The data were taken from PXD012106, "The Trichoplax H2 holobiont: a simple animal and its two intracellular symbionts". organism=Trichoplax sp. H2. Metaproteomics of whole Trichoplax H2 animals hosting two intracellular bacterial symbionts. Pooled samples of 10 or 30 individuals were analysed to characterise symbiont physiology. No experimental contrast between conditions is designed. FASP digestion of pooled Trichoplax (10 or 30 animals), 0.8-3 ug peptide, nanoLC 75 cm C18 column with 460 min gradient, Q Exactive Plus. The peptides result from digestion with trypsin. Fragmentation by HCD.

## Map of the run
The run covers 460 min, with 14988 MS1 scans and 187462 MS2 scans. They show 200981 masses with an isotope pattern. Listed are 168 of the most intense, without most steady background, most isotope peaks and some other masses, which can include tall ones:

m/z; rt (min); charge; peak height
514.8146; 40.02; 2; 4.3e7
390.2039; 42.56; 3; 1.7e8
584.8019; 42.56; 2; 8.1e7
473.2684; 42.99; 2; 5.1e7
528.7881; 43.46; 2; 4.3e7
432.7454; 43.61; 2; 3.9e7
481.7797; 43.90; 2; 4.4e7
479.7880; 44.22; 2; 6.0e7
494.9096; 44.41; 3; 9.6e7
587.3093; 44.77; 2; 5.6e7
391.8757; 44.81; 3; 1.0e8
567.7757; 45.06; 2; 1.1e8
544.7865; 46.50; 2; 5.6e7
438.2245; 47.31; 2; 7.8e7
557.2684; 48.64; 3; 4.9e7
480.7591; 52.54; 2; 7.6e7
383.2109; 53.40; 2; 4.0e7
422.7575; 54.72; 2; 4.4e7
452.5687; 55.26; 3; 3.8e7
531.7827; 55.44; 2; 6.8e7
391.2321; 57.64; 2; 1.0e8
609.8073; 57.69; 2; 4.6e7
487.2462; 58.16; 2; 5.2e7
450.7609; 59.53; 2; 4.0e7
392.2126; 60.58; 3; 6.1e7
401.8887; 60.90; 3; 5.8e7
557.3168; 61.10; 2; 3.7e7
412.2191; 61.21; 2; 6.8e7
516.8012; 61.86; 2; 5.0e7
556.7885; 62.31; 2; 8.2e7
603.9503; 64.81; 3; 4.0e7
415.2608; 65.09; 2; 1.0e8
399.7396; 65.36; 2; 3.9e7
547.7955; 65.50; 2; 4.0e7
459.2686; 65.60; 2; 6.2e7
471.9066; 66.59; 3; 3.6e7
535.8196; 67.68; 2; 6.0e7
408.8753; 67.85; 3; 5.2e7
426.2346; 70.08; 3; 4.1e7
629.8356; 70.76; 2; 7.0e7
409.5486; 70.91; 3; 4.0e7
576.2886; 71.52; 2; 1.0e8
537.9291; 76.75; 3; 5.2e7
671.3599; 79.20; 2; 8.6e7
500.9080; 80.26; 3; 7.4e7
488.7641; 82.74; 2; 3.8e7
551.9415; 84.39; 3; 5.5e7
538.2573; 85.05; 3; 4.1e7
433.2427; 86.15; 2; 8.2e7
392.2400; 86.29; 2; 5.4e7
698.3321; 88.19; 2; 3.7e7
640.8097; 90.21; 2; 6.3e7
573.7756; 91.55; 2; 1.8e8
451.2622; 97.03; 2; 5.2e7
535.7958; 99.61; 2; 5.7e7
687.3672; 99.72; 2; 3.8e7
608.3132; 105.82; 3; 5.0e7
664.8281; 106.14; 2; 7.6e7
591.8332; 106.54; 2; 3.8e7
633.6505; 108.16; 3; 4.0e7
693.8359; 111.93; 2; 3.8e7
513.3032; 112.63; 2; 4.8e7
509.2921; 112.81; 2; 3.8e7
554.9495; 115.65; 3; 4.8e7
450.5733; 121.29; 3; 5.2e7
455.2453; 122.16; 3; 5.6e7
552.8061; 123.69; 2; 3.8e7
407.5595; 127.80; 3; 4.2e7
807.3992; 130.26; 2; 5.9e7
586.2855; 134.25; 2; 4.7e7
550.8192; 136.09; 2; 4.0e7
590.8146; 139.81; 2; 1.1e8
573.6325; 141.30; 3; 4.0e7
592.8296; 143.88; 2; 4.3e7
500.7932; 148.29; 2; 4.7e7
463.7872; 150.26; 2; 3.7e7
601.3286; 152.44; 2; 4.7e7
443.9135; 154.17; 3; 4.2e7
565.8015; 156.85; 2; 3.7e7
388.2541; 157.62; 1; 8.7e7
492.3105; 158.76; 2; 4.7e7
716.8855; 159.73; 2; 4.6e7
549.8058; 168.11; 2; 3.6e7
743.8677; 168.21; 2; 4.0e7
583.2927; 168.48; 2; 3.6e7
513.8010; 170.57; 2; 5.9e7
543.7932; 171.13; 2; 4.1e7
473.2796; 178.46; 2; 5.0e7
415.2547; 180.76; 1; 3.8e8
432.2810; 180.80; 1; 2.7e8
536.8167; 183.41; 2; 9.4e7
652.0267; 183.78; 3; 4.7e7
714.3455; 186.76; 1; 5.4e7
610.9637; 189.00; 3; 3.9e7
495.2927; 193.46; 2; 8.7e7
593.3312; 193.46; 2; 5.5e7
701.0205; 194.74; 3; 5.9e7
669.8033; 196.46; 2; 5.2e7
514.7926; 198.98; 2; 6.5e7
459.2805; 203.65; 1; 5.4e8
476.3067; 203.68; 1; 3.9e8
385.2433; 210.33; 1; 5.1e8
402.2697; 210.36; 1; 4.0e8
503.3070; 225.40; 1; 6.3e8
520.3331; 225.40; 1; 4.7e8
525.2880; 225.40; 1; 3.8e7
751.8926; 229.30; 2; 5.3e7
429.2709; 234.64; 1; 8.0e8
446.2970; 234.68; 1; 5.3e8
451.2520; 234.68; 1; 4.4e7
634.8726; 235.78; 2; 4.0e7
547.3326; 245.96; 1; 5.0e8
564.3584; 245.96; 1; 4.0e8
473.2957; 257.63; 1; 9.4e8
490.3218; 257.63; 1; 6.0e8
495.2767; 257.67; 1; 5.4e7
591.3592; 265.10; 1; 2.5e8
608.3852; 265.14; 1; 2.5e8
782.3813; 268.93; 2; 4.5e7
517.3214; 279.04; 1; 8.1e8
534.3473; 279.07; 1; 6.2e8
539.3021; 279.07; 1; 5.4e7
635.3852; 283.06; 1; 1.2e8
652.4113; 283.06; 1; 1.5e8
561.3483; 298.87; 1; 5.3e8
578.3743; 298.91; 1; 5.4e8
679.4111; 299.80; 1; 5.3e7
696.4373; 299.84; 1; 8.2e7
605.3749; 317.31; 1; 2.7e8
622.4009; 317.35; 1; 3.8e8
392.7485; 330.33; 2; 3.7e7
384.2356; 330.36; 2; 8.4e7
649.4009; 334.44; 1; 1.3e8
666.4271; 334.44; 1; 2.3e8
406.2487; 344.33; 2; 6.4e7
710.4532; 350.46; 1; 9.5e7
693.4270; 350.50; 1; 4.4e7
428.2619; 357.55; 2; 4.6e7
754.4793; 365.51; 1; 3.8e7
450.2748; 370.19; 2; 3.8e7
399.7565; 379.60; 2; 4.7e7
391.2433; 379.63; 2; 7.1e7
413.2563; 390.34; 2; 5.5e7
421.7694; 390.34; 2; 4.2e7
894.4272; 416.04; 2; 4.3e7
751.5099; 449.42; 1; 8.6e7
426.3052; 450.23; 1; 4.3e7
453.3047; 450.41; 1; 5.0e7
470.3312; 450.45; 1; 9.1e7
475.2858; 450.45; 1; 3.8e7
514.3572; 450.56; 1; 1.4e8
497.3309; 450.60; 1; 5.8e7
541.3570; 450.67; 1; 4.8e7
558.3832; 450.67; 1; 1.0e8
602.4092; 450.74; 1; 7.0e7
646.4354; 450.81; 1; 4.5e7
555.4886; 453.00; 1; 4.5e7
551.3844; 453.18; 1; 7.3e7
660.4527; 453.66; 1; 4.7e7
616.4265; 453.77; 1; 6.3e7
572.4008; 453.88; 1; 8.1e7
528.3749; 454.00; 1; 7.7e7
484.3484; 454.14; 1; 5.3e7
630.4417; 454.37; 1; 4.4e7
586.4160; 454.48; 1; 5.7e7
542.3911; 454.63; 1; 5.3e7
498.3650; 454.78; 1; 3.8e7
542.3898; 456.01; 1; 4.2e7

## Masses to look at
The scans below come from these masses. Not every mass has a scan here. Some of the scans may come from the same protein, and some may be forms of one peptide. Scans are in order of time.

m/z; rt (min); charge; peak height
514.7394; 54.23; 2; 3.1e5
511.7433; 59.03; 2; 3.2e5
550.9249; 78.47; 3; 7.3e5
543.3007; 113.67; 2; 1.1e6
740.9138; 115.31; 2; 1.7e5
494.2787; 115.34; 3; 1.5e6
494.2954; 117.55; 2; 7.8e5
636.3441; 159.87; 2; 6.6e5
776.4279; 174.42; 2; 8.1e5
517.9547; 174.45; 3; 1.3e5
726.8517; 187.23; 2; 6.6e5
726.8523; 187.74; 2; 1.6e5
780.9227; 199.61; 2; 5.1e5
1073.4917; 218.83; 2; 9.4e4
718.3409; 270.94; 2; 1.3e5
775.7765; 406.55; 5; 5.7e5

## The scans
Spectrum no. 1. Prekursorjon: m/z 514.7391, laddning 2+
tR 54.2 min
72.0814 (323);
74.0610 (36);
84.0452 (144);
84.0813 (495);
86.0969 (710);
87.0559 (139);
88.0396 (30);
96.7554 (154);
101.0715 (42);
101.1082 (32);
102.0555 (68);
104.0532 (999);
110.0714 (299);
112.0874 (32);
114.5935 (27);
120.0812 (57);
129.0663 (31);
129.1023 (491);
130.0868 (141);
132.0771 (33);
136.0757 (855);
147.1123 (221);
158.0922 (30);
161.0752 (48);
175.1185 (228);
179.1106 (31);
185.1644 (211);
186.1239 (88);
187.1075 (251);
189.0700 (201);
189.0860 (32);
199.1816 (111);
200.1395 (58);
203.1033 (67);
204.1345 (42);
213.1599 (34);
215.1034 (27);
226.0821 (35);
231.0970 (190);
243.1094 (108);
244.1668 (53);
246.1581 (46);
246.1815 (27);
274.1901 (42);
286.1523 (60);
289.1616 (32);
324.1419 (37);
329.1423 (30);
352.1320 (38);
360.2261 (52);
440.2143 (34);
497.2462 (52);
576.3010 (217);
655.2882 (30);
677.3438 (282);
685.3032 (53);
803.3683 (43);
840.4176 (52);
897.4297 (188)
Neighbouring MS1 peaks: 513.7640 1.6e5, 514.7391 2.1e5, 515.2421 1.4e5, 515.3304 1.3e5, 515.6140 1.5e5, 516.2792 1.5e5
Matched peaks:
147.1123 y1+
246.1815 y2+
360.2261 y3+
576.3010 y5+
677.3438 y6+
840.4176 y7+
897.4297 y8+
189.0700 b2+
352.1320 b3+
129.1023 y1-H2O+
130.0868 y1-NH3+
440.2143 y8-H2O++
161.0752 a2+
324.1419 a3+
189.0860 int. TS
72.0814 Imm-V
74.0610 Imm-T
84.0452 Imm-E-H2O
84.0813 Imm-K-NH3
87.0559 Imm-N
101.1082 Imm-K
102.0555 Imm-E
104.0532 Imm-M
136.0757 Imm-Y
Proposed sequence: MGYTSENVK (firm, 99%)

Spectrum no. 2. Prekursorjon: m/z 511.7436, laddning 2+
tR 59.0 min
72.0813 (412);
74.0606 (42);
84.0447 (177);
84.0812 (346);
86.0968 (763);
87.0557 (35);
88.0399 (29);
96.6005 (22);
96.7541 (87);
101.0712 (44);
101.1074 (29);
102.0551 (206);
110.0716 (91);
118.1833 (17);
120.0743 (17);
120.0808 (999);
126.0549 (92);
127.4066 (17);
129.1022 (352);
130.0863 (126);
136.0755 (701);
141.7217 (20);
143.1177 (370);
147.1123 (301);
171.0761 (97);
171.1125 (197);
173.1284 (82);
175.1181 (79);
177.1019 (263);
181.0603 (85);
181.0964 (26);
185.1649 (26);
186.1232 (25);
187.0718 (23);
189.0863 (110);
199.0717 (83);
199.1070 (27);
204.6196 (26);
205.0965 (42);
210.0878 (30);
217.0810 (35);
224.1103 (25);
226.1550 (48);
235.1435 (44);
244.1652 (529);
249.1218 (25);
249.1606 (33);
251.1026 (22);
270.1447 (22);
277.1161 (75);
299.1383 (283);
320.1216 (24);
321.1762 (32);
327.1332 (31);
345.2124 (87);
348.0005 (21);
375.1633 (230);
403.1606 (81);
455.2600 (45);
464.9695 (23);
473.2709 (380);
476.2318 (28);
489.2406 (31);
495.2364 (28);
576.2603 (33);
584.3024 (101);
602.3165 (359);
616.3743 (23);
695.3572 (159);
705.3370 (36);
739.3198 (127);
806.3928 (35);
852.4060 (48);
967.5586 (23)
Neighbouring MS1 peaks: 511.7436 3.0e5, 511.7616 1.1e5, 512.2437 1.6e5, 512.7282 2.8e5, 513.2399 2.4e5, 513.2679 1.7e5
Matched peaks:
147.1123 y1+
244.1652 y2+
345.2124 y3+
473.2709 y5+
602.3165 y6+
217.0810 b2+
129.1022 y1-H2O+
130.0863 y1-NH3+
226.1550 y2-H2O+
455.2600 y5-H2O+
584.3024 y6-H2O+
199.0717 b2-H2O+
403.1606 b4-H2O+
102.0551 a1+
189.0863 a2+
270.1447 int. ATP
74.0606 Imm-T
84.0447 Imm-E-H2O
84.0812 Imm-K-NH3
101.1074 Imm-K
120.0808 Imm-F
Proposed sequence: ESGFEGATPK (firm, 99%)

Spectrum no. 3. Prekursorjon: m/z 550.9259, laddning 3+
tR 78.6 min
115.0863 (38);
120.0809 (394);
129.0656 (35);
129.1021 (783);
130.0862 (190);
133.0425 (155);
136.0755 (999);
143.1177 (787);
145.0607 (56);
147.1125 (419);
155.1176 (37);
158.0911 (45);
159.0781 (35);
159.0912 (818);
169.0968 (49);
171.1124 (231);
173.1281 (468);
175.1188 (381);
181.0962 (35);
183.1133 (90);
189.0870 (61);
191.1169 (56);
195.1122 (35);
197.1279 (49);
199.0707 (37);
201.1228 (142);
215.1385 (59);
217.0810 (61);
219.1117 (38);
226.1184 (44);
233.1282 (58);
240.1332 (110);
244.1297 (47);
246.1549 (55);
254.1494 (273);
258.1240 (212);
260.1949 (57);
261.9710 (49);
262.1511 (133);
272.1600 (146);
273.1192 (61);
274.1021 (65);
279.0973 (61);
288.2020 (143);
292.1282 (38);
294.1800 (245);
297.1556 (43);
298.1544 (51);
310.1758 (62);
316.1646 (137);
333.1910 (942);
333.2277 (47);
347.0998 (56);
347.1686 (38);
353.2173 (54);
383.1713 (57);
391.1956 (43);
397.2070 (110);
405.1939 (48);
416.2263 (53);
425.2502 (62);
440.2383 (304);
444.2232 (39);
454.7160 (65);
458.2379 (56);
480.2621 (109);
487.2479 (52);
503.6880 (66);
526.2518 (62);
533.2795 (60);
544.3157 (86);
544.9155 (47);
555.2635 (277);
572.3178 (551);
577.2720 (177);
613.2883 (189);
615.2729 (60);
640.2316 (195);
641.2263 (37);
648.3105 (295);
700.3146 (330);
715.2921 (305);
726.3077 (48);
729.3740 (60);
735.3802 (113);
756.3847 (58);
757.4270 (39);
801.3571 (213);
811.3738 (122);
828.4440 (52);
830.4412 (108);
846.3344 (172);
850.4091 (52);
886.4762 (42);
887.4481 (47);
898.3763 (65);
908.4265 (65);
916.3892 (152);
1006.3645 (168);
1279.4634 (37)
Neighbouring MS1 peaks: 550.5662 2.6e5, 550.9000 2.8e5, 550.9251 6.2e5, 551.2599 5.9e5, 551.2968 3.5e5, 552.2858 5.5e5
Matched peaks:
147.1125 y1+
310.1758 y2+
397.2070 y3+
526.2518 y4+
613.2883 y5+
700.3146 y6+
801.3571 y7+
916.3892 y8+
425.2502 b5+
572.3178 b6+
735.3802 b7+
850.4091 b8+
129.1021 y1-H2O+
130.0862 y1-NH3+
898.3763 y8-H2O+
240.1332 int. PAA
297.1556 int. PAAG
347.1686 int. AAGF
444.2232 int. PAAGF
120.0809 Imm-F
136.0755 Imm-Y
Proposed sequence: KPAAGFYDTSSESYK (firm, 99%)

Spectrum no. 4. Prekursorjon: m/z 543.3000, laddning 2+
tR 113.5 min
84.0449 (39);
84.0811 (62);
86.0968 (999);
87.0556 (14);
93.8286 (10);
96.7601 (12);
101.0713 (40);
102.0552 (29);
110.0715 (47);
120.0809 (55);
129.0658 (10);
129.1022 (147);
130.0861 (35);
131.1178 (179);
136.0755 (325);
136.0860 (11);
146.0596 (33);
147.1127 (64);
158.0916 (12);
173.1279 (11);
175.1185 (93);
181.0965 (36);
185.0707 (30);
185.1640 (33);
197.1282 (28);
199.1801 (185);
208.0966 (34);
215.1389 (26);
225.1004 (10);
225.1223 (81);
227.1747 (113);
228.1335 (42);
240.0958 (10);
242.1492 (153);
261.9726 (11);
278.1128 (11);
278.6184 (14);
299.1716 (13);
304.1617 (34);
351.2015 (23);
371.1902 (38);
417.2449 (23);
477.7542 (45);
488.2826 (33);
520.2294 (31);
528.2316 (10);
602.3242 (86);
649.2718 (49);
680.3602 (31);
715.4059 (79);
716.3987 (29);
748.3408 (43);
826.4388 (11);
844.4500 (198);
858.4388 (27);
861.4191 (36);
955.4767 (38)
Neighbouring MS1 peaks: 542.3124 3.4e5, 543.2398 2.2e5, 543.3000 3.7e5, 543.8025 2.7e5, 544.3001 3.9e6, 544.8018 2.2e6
Matched peaks:
175.1185 y1+
304.1617 y2+
417.2449 y3+
488.2826 y4+
602.3242 y5+
715.4059 y6+
844.4500 y7+
242.1492 b2+
371.1902 b3+
158.0916 y1-NH3+
826.4388 y7-H2O+
955.4767 y8-NH3+
477.7542 y8-H2O++
225.1223 b2-NH3+
228.1335 int. LN
299.1716 int. LNA
84.0449 Imm-E-H2O
86.0968 Imm-L/I
87.0556 Imm-N
101.0713 Imm-Q
102.0552 Imm-E
Proposed sequence: LQELNAIER (firm, 99%)

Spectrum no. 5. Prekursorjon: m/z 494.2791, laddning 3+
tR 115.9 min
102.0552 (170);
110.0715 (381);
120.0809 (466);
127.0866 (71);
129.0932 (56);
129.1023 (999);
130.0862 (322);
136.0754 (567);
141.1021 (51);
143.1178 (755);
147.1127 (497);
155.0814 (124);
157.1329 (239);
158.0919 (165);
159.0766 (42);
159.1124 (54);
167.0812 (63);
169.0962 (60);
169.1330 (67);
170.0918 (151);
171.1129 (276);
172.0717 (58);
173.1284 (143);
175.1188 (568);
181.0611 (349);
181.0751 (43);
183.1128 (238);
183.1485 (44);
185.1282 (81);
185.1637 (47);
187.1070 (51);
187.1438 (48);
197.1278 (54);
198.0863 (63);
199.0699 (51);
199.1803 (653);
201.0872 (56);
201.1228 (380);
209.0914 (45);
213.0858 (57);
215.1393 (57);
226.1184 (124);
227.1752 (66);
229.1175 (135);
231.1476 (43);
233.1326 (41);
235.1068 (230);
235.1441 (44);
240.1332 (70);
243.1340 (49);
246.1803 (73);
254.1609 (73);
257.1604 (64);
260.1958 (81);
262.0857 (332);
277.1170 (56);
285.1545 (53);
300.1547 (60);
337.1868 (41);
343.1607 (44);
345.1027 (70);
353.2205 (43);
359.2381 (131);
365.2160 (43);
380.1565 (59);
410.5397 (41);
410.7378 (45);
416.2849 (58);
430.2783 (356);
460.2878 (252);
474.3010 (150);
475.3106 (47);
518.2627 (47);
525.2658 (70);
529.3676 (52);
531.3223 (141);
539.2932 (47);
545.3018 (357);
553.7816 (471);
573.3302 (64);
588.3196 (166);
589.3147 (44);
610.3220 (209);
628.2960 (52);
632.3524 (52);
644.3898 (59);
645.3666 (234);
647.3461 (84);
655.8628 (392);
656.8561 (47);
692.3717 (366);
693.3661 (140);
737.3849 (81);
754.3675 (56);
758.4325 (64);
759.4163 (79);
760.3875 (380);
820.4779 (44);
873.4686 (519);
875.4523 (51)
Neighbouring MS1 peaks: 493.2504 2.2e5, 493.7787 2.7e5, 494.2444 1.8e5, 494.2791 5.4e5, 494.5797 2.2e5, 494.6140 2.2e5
Matched peaks:
175.1188 y1+
460.2878 y4+
531.3223 y5+
645.3666 y6+
873.4686 y8+
655.8628 y12++
171.1129 b2+
737.3849 b7+
158.0919 y1-NH3+
257.1604 y2-NH3+
647.3461 y12-NH3++
143.1178 a2+
285.1545 int. VNA
343.1607 int. EVN
102.0552 Imm-E
Proposed sequence: GLPRPSEVNASVVR (firm, 99%)

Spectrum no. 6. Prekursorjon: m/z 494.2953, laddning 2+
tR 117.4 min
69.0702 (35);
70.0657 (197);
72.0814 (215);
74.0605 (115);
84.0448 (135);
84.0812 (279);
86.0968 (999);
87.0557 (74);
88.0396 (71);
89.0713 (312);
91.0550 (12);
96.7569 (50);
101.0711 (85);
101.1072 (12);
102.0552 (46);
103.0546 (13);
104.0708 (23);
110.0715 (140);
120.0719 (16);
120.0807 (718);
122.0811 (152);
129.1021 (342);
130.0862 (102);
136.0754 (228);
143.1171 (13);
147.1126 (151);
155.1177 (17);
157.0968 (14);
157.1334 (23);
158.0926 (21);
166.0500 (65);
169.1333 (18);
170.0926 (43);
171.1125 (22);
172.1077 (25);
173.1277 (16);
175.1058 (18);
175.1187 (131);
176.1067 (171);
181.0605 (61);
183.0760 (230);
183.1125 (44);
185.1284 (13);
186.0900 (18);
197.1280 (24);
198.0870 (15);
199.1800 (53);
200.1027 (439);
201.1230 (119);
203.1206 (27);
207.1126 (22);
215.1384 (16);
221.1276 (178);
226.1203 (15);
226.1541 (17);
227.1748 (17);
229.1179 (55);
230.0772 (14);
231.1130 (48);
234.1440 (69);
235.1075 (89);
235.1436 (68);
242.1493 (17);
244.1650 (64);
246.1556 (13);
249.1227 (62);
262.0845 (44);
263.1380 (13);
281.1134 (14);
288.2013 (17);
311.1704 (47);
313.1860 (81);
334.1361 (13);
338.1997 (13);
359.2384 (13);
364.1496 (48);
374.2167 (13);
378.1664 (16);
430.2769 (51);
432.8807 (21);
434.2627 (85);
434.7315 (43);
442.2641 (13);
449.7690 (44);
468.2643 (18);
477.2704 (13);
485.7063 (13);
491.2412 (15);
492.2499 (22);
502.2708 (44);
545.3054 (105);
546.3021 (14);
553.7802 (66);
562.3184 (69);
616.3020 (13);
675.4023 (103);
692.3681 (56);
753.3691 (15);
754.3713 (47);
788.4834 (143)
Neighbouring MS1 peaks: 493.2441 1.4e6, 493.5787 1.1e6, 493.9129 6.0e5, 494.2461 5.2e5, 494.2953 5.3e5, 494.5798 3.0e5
Matched peaks:
147.1126 y1+
234.1440 y2+
434.2627 y4+
562.3184 y5+
675.4023 y6+
788.4834 y7+
200.1027 b2+
313.1860 b3+
129.1021 y1-H2O+
130.0862 y1-NH3+
449.7690 y8-H2O++
183.0760 b2-NH3+
172.1077 a2+
442.2641 int. LLQS
84.0448 Imm-Q-NH3
84.0812 Imm-K-NH3
86.0968 Imm-L/I
101.0711 Imm-Q
101.1072 Imm-K
Proposed sequence: AQLLQSLSK (firm, 99%)

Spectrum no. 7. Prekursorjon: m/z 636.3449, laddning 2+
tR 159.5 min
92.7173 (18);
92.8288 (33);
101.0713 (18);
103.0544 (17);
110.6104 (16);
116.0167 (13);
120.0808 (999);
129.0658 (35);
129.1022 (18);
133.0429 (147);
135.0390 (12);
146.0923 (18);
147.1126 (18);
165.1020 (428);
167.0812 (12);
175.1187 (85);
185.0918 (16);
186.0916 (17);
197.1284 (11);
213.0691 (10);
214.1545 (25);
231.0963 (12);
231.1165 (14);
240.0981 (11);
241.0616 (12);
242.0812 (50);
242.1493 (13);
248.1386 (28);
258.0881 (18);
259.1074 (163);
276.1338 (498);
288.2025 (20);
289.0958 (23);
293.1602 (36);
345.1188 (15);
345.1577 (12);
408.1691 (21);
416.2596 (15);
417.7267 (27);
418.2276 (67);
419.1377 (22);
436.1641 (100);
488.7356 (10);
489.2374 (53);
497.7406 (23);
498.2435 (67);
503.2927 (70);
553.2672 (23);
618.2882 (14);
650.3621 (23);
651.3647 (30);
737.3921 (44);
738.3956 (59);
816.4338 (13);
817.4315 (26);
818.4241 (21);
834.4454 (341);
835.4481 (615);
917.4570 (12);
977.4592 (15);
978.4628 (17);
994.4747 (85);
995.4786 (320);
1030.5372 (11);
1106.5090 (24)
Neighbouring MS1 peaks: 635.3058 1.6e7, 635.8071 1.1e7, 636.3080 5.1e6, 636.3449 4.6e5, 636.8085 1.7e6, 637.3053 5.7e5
Matched peaks:
147.1126 y1+
917.4570 y8+
1030.5372 y9+
242.1493 b2+
129.1022 y1-H2O+
293.1602 y5-NH3++
994.4747 b9-H2O+
995.4786 b9-NH3+
101.0713 a1+
214.1545 a2+
Proposed sequence: QIIADEVENIK (good, 90%)
Likely co-fragmented peptide: FQC(+57.02)PSFSQIR (2+, m/z 635.31): y1+ 175.1187, b2+ 276.1338, y2+ 288.2025, y3+ 416.2596, b3+ 436.1641, y4+ 503.2927, y5+ 650.3621, y6+ 737.3921, y7+ 834.4454

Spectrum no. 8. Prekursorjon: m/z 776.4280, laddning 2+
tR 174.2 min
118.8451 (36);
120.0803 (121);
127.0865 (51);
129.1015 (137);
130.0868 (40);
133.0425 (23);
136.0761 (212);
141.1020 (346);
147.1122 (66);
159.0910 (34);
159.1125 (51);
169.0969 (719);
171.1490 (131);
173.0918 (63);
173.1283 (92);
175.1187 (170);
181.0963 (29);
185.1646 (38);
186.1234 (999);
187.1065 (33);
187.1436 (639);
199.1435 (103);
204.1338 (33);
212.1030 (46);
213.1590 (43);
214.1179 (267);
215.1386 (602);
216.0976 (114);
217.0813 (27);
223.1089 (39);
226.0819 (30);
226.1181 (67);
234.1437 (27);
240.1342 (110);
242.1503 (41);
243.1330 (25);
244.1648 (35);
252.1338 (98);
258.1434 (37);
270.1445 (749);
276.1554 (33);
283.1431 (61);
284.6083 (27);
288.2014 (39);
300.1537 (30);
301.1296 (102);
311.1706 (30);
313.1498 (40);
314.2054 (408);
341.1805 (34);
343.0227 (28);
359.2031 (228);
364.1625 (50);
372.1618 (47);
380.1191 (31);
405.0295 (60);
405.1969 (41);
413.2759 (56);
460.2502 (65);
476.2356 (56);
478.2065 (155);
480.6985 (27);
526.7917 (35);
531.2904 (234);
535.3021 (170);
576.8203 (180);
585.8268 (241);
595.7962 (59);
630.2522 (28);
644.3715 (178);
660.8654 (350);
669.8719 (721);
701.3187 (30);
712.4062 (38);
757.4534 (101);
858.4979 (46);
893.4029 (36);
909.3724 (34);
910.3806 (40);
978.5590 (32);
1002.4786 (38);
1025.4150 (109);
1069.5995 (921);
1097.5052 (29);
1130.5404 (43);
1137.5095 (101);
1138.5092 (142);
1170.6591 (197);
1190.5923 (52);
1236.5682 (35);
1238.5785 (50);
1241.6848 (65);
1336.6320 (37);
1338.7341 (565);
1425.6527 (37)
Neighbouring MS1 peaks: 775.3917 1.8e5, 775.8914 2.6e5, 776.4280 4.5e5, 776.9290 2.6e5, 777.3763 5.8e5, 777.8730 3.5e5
Matched peaks:
175.1187 y1+
359.2031 y3+
460.2502 y4+
531.2904 y5+
644.3715 y6+
757.4534 y7+
858.4979 y8+
1069.5995 y10+
535.3021 y10++
585.8268 y11++
1241.6848 y12+
1338.7341 y13+
669.8719 y13++
214.1179 b2+
311.1706 b3+
526.7917 y10-NH3++
576.8203 y11-H2O++
660.8654 y13-H2O++
186.1234 a2+
141.1020 int. PA-CO
169.0969 int. PA
173.0918 int. AT
212.1030 int. PN
216.0976 int. NT
252.1338 int. PAT-H2O
270.1445 int. PAT
313.1498 int. TPN
Proposed sequence: NVPATPNTLLATPSR (firm, 99%)
Likely co-fragmented peptide: TIVVLDTC(+57.02)AVNC(+57.02)GK (2+, m/z 775.39): y1+ 147.1122, y2+ 204.1338, b2+ 215.1386, b3+ 314.2054, y3+ 364.1625, b4+ 413.2759, y4+ 478.2065, y11+ 1236.5682

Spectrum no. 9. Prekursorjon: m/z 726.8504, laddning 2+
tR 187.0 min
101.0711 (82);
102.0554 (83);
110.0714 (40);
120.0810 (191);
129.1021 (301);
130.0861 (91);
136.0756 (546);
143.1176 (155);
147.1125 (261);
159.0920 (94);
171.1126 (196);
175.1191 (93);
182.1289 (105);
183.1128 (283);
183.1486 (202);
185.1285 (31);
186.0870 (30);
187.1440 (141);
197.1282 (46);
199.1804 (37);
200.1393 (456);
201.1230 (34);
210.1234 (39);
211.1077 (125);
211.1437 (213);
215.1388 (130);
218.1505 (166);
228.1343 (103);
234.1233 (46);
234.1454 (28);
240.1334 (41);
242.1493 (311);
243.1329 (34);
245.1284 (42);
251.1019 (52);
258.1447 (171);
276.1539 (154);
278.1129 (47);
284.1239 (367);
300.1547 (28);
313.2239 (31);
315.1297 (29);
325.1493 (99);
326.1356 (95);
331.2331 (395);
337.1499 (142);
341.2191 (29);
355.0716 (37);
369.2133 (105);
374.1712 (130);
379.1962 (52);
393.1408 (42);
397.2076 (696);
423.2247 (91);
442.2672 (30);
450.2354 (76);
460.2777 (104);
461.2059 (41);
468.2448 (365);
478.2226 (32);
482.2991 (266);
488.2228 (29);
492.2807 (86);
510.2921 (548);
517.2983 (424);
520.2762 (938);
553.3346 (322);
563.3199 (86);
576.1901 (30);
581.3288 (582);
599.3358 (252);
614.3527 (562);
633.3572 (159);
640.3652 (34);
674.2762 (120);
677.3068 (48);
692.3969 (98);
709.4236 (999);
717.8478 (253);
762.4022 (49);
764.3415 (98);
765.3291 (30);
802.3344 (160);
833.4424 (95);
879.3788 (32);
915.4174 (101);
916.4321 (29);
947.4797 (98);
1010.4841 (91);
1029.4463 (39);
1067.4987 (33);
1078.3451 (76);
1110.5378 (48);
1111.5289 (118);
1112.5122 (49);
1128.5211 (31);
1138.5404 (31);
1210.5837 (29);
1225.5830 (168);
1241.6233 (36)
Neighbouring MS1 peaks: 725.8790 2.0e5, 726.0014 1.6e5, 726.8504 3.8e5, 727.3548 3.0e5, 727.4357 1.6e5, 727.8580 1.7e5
Matched peaks:
147.1125 y1+
276.1539 y2+
423.2247 y3+
520.2762 y4+
633.3572 y5+
762.4022 y6+
833.4424 y7+
947.4797 y8+
1110.5378 y9+
1225.5830 y10+
228.1343 b2+
129.1021 y1-H2O+
130.0861 y1-NH3+
258.1447 y2-H2O+
210.1234 b2-H2O+
211.1077 b2-NH3+
325.1493 b3-H2O+
326.1356 b3-NH3+
488.2228 b4-H2O+
674.2762 b6-NH3+
802.3344 b7-H2O+
915.4174 b8-H2O+
101.0711 a1+
200.1393 a2+
717.8478 precursor-H2O++
315.1297 int. NAE
374.1712 int. PFE
393.1408 int. DYN
102.0554 Imm-E
120.0810 Imm-F
136.0756 Imm-Y
Proposed sequence: QVDYNAEIPFEK (firm, 99%)

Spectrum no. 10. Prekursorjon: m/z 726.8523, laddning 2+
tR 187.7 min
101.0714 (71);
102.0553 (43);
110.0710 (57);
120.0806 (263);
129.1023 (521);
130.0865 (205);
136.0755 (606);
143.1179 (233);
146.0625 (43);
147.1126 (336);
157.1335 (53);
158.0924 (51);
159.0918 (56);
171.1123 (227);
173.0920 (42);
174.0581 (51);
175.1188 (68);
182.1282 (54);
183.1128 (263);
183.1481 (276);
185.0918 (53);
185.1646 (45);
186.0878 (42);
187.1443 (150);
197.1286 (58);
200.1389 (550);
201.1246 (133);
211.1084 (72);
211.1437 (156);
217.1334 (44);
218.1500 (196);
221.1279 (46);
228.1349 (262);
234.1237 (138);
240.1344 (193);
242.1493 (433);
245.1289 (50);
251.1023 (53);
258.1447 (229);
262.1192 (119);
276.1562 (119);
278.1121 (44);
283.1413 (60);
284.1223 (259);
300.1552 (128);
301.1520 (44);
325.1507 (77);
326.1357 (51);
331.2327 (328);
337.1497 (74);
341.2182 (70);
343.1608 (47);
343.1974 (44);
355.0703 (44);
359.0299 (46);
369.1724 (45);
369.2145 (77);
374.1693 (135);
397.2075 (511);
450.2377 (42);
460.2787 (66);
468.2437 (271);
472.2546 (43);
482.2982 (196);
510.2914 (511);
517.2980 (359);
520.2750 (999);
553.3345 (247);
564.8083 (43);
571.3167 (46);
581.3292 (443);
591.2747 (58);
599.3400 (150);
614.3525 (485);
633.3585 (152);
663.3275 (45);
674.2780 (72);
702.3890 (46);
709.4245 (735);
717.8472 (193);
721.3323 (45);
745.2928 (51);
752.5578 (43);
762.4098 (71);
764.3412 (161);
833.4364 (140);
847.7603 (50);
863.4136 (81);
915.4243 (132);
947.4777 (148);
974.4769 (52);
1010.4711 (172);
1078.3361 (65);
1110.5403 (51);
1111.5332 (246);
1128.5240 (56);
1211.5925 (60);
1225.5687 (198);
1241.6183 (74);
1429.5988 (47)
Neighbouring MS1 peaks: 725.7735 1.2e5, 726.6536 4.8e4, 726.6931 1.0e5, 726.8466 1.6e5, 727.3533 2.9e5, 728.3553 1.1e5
Same precursor as scan 9. Shared peaks include that scan's y2+, y4+, y5+, y6+, y7+, y8+, y9+ and y10+.
Matched peaks:
147.1126 y1+
276.1562 y2+
520.2750 y4+
633.3585 y5+
762.4098 y6+
833.4364 y7+
947.4777 y8+
1110.5403 y9+
1225.5687 y10+
228.1349 b2+
343.1608 b3+
129.1023 y1-H2O+
130.0865 y1-NH3+
258.1447 y2-H2O+
211.1084 b2-NH3+
325.1507 b3-H2O+
326.1357 b3-NH3+
674.2780 b6-NH3+
915.4243 b8-H2O+
101.0714 a1+
200.1389 a2+
717.8472 precursor-H2O++
374.1693 int. PFE
102.0553 Imm-E
120.0806 Imm-F
136.0755 Imm-Y
Proposed sequence: QVDYNAEIPFEK (firm, 99%)

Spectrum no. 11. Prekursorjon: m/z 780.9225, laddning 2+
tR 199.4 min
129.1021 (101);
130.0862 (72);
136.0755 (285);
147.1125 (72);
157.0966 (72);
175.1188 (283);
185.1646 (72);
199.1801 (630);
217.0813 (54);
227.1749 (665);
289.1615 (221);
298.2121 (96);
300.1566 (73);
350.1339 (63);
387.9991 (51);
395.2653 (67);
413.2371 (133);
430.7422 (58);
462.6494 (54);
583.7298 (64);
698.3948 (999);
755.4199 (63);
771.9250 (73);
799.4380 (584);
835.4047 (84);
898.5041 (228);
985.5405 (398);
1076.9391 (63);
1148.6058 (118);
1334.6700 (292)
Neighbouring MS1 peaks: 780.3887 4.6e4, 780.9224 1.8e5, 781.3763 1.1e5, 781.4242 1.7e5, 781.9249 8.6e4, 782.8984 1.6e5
Matched peaks:
175.1188 y1+
698.3948 y8+
799.4380 y9+
898.5041 y10+
985.5405 y11+
1148.6058 y12+
1334.6700 y14+
227.1749 b2+
298.2121 b3+
413.2371 b4+
199.1801 a2+
771.9250 precursor-H2O++
300.1566 int. LAD
350.1339 int. ADY
136.0755 Imm-Y
Proposed sequence: LLADYSVTPGAGGALR (firm, 99%)

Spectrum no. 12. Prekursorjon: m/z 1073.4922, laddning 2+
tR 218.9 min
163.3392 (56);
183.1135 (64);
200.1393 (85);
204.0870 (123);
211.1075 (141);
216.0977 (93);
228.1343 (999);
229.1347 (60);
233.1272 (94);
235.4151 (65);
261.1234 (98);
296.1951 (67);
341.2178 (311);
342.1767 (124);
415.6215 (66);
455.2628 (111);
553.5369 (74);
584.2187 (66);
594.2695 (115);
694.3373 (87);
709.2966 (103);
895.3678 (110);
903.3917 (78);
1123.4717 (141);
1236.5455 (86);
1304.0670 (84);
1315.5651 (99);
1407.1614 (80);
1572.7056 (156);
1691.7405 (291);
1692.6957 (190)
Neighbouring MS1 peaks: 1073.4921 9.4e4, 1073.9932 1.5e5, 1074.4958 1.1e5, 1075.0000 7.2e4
Matched peaks:
594.2695 y6+
709.2966 y7+
895.3678 y9+
1123.4717 y11+
1236.5455 y12+
1691.7405 y16+
903.3917 y17++
228.1343 b2+
341.2178 b3+
455.2628 b4+
211.1075 b2-NH3+
200.1393 a2+
342.1767 int. NIN
Proposed sequence: LNINPEDNLDLADDGSESSK (good, 90%)

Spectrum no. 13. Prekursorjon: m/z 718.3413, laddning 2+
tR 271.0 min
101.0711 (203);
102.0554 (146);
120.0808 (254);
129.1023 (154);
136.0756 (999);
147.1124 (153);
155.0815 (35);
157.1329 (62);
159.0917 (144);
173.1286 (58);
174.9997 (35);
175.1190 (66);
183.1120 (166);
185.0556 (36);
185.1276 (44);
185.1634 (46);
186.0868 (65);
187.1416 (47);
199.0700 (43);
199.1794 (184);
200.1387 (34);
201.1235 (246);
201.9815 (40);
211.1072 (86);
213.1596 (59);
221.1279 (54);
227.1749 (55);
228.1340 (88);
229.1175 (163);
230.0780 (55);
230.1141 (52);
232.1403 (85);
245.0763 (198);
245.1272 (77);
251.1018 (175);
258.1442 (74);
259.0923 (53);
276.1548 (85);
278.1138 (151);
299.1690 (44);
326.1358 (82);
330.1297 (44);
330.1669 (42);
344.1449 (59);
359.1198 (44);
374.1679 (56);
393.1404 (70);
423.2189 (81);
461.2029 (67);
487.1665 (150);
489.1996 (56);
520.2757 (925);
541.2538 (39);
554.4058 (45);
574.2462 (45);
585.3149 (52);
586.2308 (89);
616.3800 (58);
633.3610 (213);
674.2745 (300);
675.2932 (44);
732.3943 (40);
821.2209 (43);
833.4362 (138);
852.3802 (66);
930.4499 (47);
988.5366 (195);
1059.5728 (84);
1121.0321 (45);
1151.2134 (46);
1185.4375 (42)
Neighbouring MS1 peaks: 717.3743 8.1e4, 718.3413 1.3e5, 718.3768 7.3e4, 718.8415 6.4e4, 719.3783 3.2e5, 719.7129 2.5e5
Relative to scan 9, the neutral mass is about 17.02 Da lighter. Recurring here: scan 9's y1+, y2+, y3+, y4+, y5+ and y7+.
Matched peaks:
147.1124 y1+
276.1548 y2+
423.2189 y3+
520.2757 y4+
633.3610 y5+
833.4362 y7+
211.1072 b2+
326.1358 b3+
489.1996 b4+
674.2745 b6+
129.1023 y1-H2O+
258.1442 y2-H2O+
930.4499 y8-NH3+
183.1120 a2+
461.2029 a4+
186.0868 int. NA
245.1272 int. PF
278.1138 int. YN
374.1679 int. PFE
393.1404 int. DYN
101.0711 Imm-Q
102.0554 Imm-E
120.0808 Imm-F
136.0756 Imm-Y
Proposed sequence: (-17.03)-QVDYNAEIPFEK (firm, 99%)

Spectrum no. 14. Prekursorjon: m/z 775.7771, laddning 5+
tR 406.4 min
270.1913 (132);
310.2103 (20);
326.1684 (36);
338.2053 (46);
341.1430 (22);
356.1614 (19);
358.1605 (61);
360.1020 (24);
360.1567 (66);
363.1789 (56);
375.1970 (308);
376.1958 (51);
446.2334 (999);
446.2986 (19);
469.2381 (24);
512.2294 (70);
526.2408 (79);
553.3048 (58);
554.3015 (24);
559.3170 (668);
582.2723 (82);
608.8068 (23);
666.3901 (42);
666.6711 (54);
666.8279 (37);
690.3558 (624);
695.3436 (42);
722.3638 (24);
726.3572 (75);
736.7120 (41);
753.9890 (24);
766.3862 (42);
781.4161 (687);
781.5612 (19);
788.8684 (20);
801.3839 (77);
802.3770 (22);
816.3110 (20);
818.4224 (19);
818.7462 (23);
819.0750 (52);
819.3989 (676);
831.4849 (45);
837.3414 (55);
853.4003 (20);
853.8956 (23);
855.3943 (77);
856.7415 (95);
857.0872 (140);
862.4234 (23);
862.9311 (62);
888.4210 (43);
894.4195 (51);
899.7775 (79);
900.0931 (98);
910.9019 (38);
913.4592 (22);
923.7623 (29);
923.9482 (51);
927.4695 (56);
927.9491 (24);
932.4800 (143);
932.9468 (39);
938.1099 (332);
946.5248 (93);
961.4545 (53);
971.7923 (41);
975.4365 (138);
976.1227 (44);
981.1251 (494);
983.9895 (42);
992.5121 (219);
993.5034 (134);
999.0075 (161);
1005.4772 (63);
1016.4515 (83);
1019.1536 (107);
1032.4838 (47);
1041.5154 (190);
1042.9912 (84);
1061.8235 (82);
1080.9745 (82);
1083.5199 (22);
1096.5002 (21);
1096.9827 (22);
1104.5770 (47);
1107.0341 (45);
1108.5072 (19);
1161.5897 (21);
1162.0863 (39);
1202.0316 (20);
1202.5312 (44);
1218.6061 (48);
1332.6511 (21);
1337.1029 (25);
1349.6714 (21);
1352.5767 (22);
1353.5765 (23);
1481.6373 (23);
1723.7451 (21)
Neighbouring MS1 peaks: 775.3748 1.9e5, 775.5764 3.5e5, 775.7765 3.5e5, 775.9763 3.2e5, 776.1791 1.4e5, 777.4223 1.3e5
Matched peaks:
375.1970 y3+
446.2334 y4+
559.3170 y5+
690.3558 y6+
819.3989 y7+
932.4800 y8+
270.1913 b2+
553.3048 b5+
666.3901 b6+
781.4161 b7+
992.5121 b9+
1218.6061 b11+
1332.6511 b12+
666.8279 b12++
999.0075 b18++
1161.5897 b21++
938.1099 b25+++
981.1251 b26+++
1061.8235 b28+++
801.3839 y7-H2O+
802.3770 y7-NH3+
722.3638 b13-NH3++
326.1684 int. IDP
341.1430 int. NPE
358.1605 int. EID
360.1020 int. DED
360.1567 int. IDM
469.2381 int. PENK
512.2294 int. PGEID
1162.0863 b21++ isotope
Proposed sequence: LRPGEIDPNPENKPARPDPIDMDEDEIEMLAEAR via the M+2 peak (firm, 99%)

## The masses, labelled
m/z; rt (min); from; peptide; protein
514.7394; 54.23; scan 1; MGYTSENVK; Uncharacterized protein (B3RX31)
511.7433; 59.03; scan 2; ESGFEGATPK; Uncharacterized protein (B3RX31)
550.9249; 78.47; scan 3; KPAAGFYDTSSESYK; Uncharacterized protein (B3RX31)
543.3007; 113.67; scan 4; LQELNAIER; Uncharacterized protein (B3RX31)
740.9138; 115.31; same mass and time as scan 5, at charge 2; GLPRPSEVNASVVR; Uncharacterized protein (B3RX31)
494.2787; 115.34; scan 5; GLPRPSEVNASVVR; Uncharacterized protein (B3RX31)
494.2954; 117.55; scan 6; AQLLQSLSK; Uncharacterized protein (B3RX31)
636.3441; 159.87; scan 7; QIIADEVENIK; Uncharacterized protein (B3RX31)
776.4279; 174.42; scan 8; NVPATPNTLLATPSR; Uncharacterized protein (B3RX31)
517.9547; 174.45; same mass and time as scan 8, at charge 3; NVPATPNTLLATPSR; Uncharacterized protein (B3RX31)
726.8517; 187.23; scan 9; QVDYNAEIPFEK; Uncharacterized protein (B3RX31)
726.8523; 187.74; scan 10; QVDYNAEIPFEK; Uncharacterized protein (B3RX31)
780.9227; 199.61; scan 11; LLADYSVTPGAGGALR; Uncharacterized protein (B3RX31)
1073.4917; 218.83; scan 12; LNINPEDNLDLADDGSESSK; Uncharacterized protein (B3RX31)
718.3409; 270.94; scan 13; (-17.03)-QVDYNAEIPFEK; Uncharacterized protein (B3RX31)
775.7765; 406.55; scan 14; LRPGEIDPNPENKPARPDPIDMDEDEIEMLAEAR via the M+2 peak; Uncharacterized protein (B3RX31)

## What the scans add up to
- Scans 1, 2, 3, 4, 5, 6, 7, 8, 9, 10, 11, 12, 13 and 14: 12 peptides of Uncharacterized protein (TRIADDRAFT_37778, B3RX31, Trichoplax adhaerens). These scans cover residues 121-154, 205-231, 311-319, 333-348, 386-395, 397-411, 436-455, 463-471, 531-544, 609-619 and 732-740 of its 771 residues.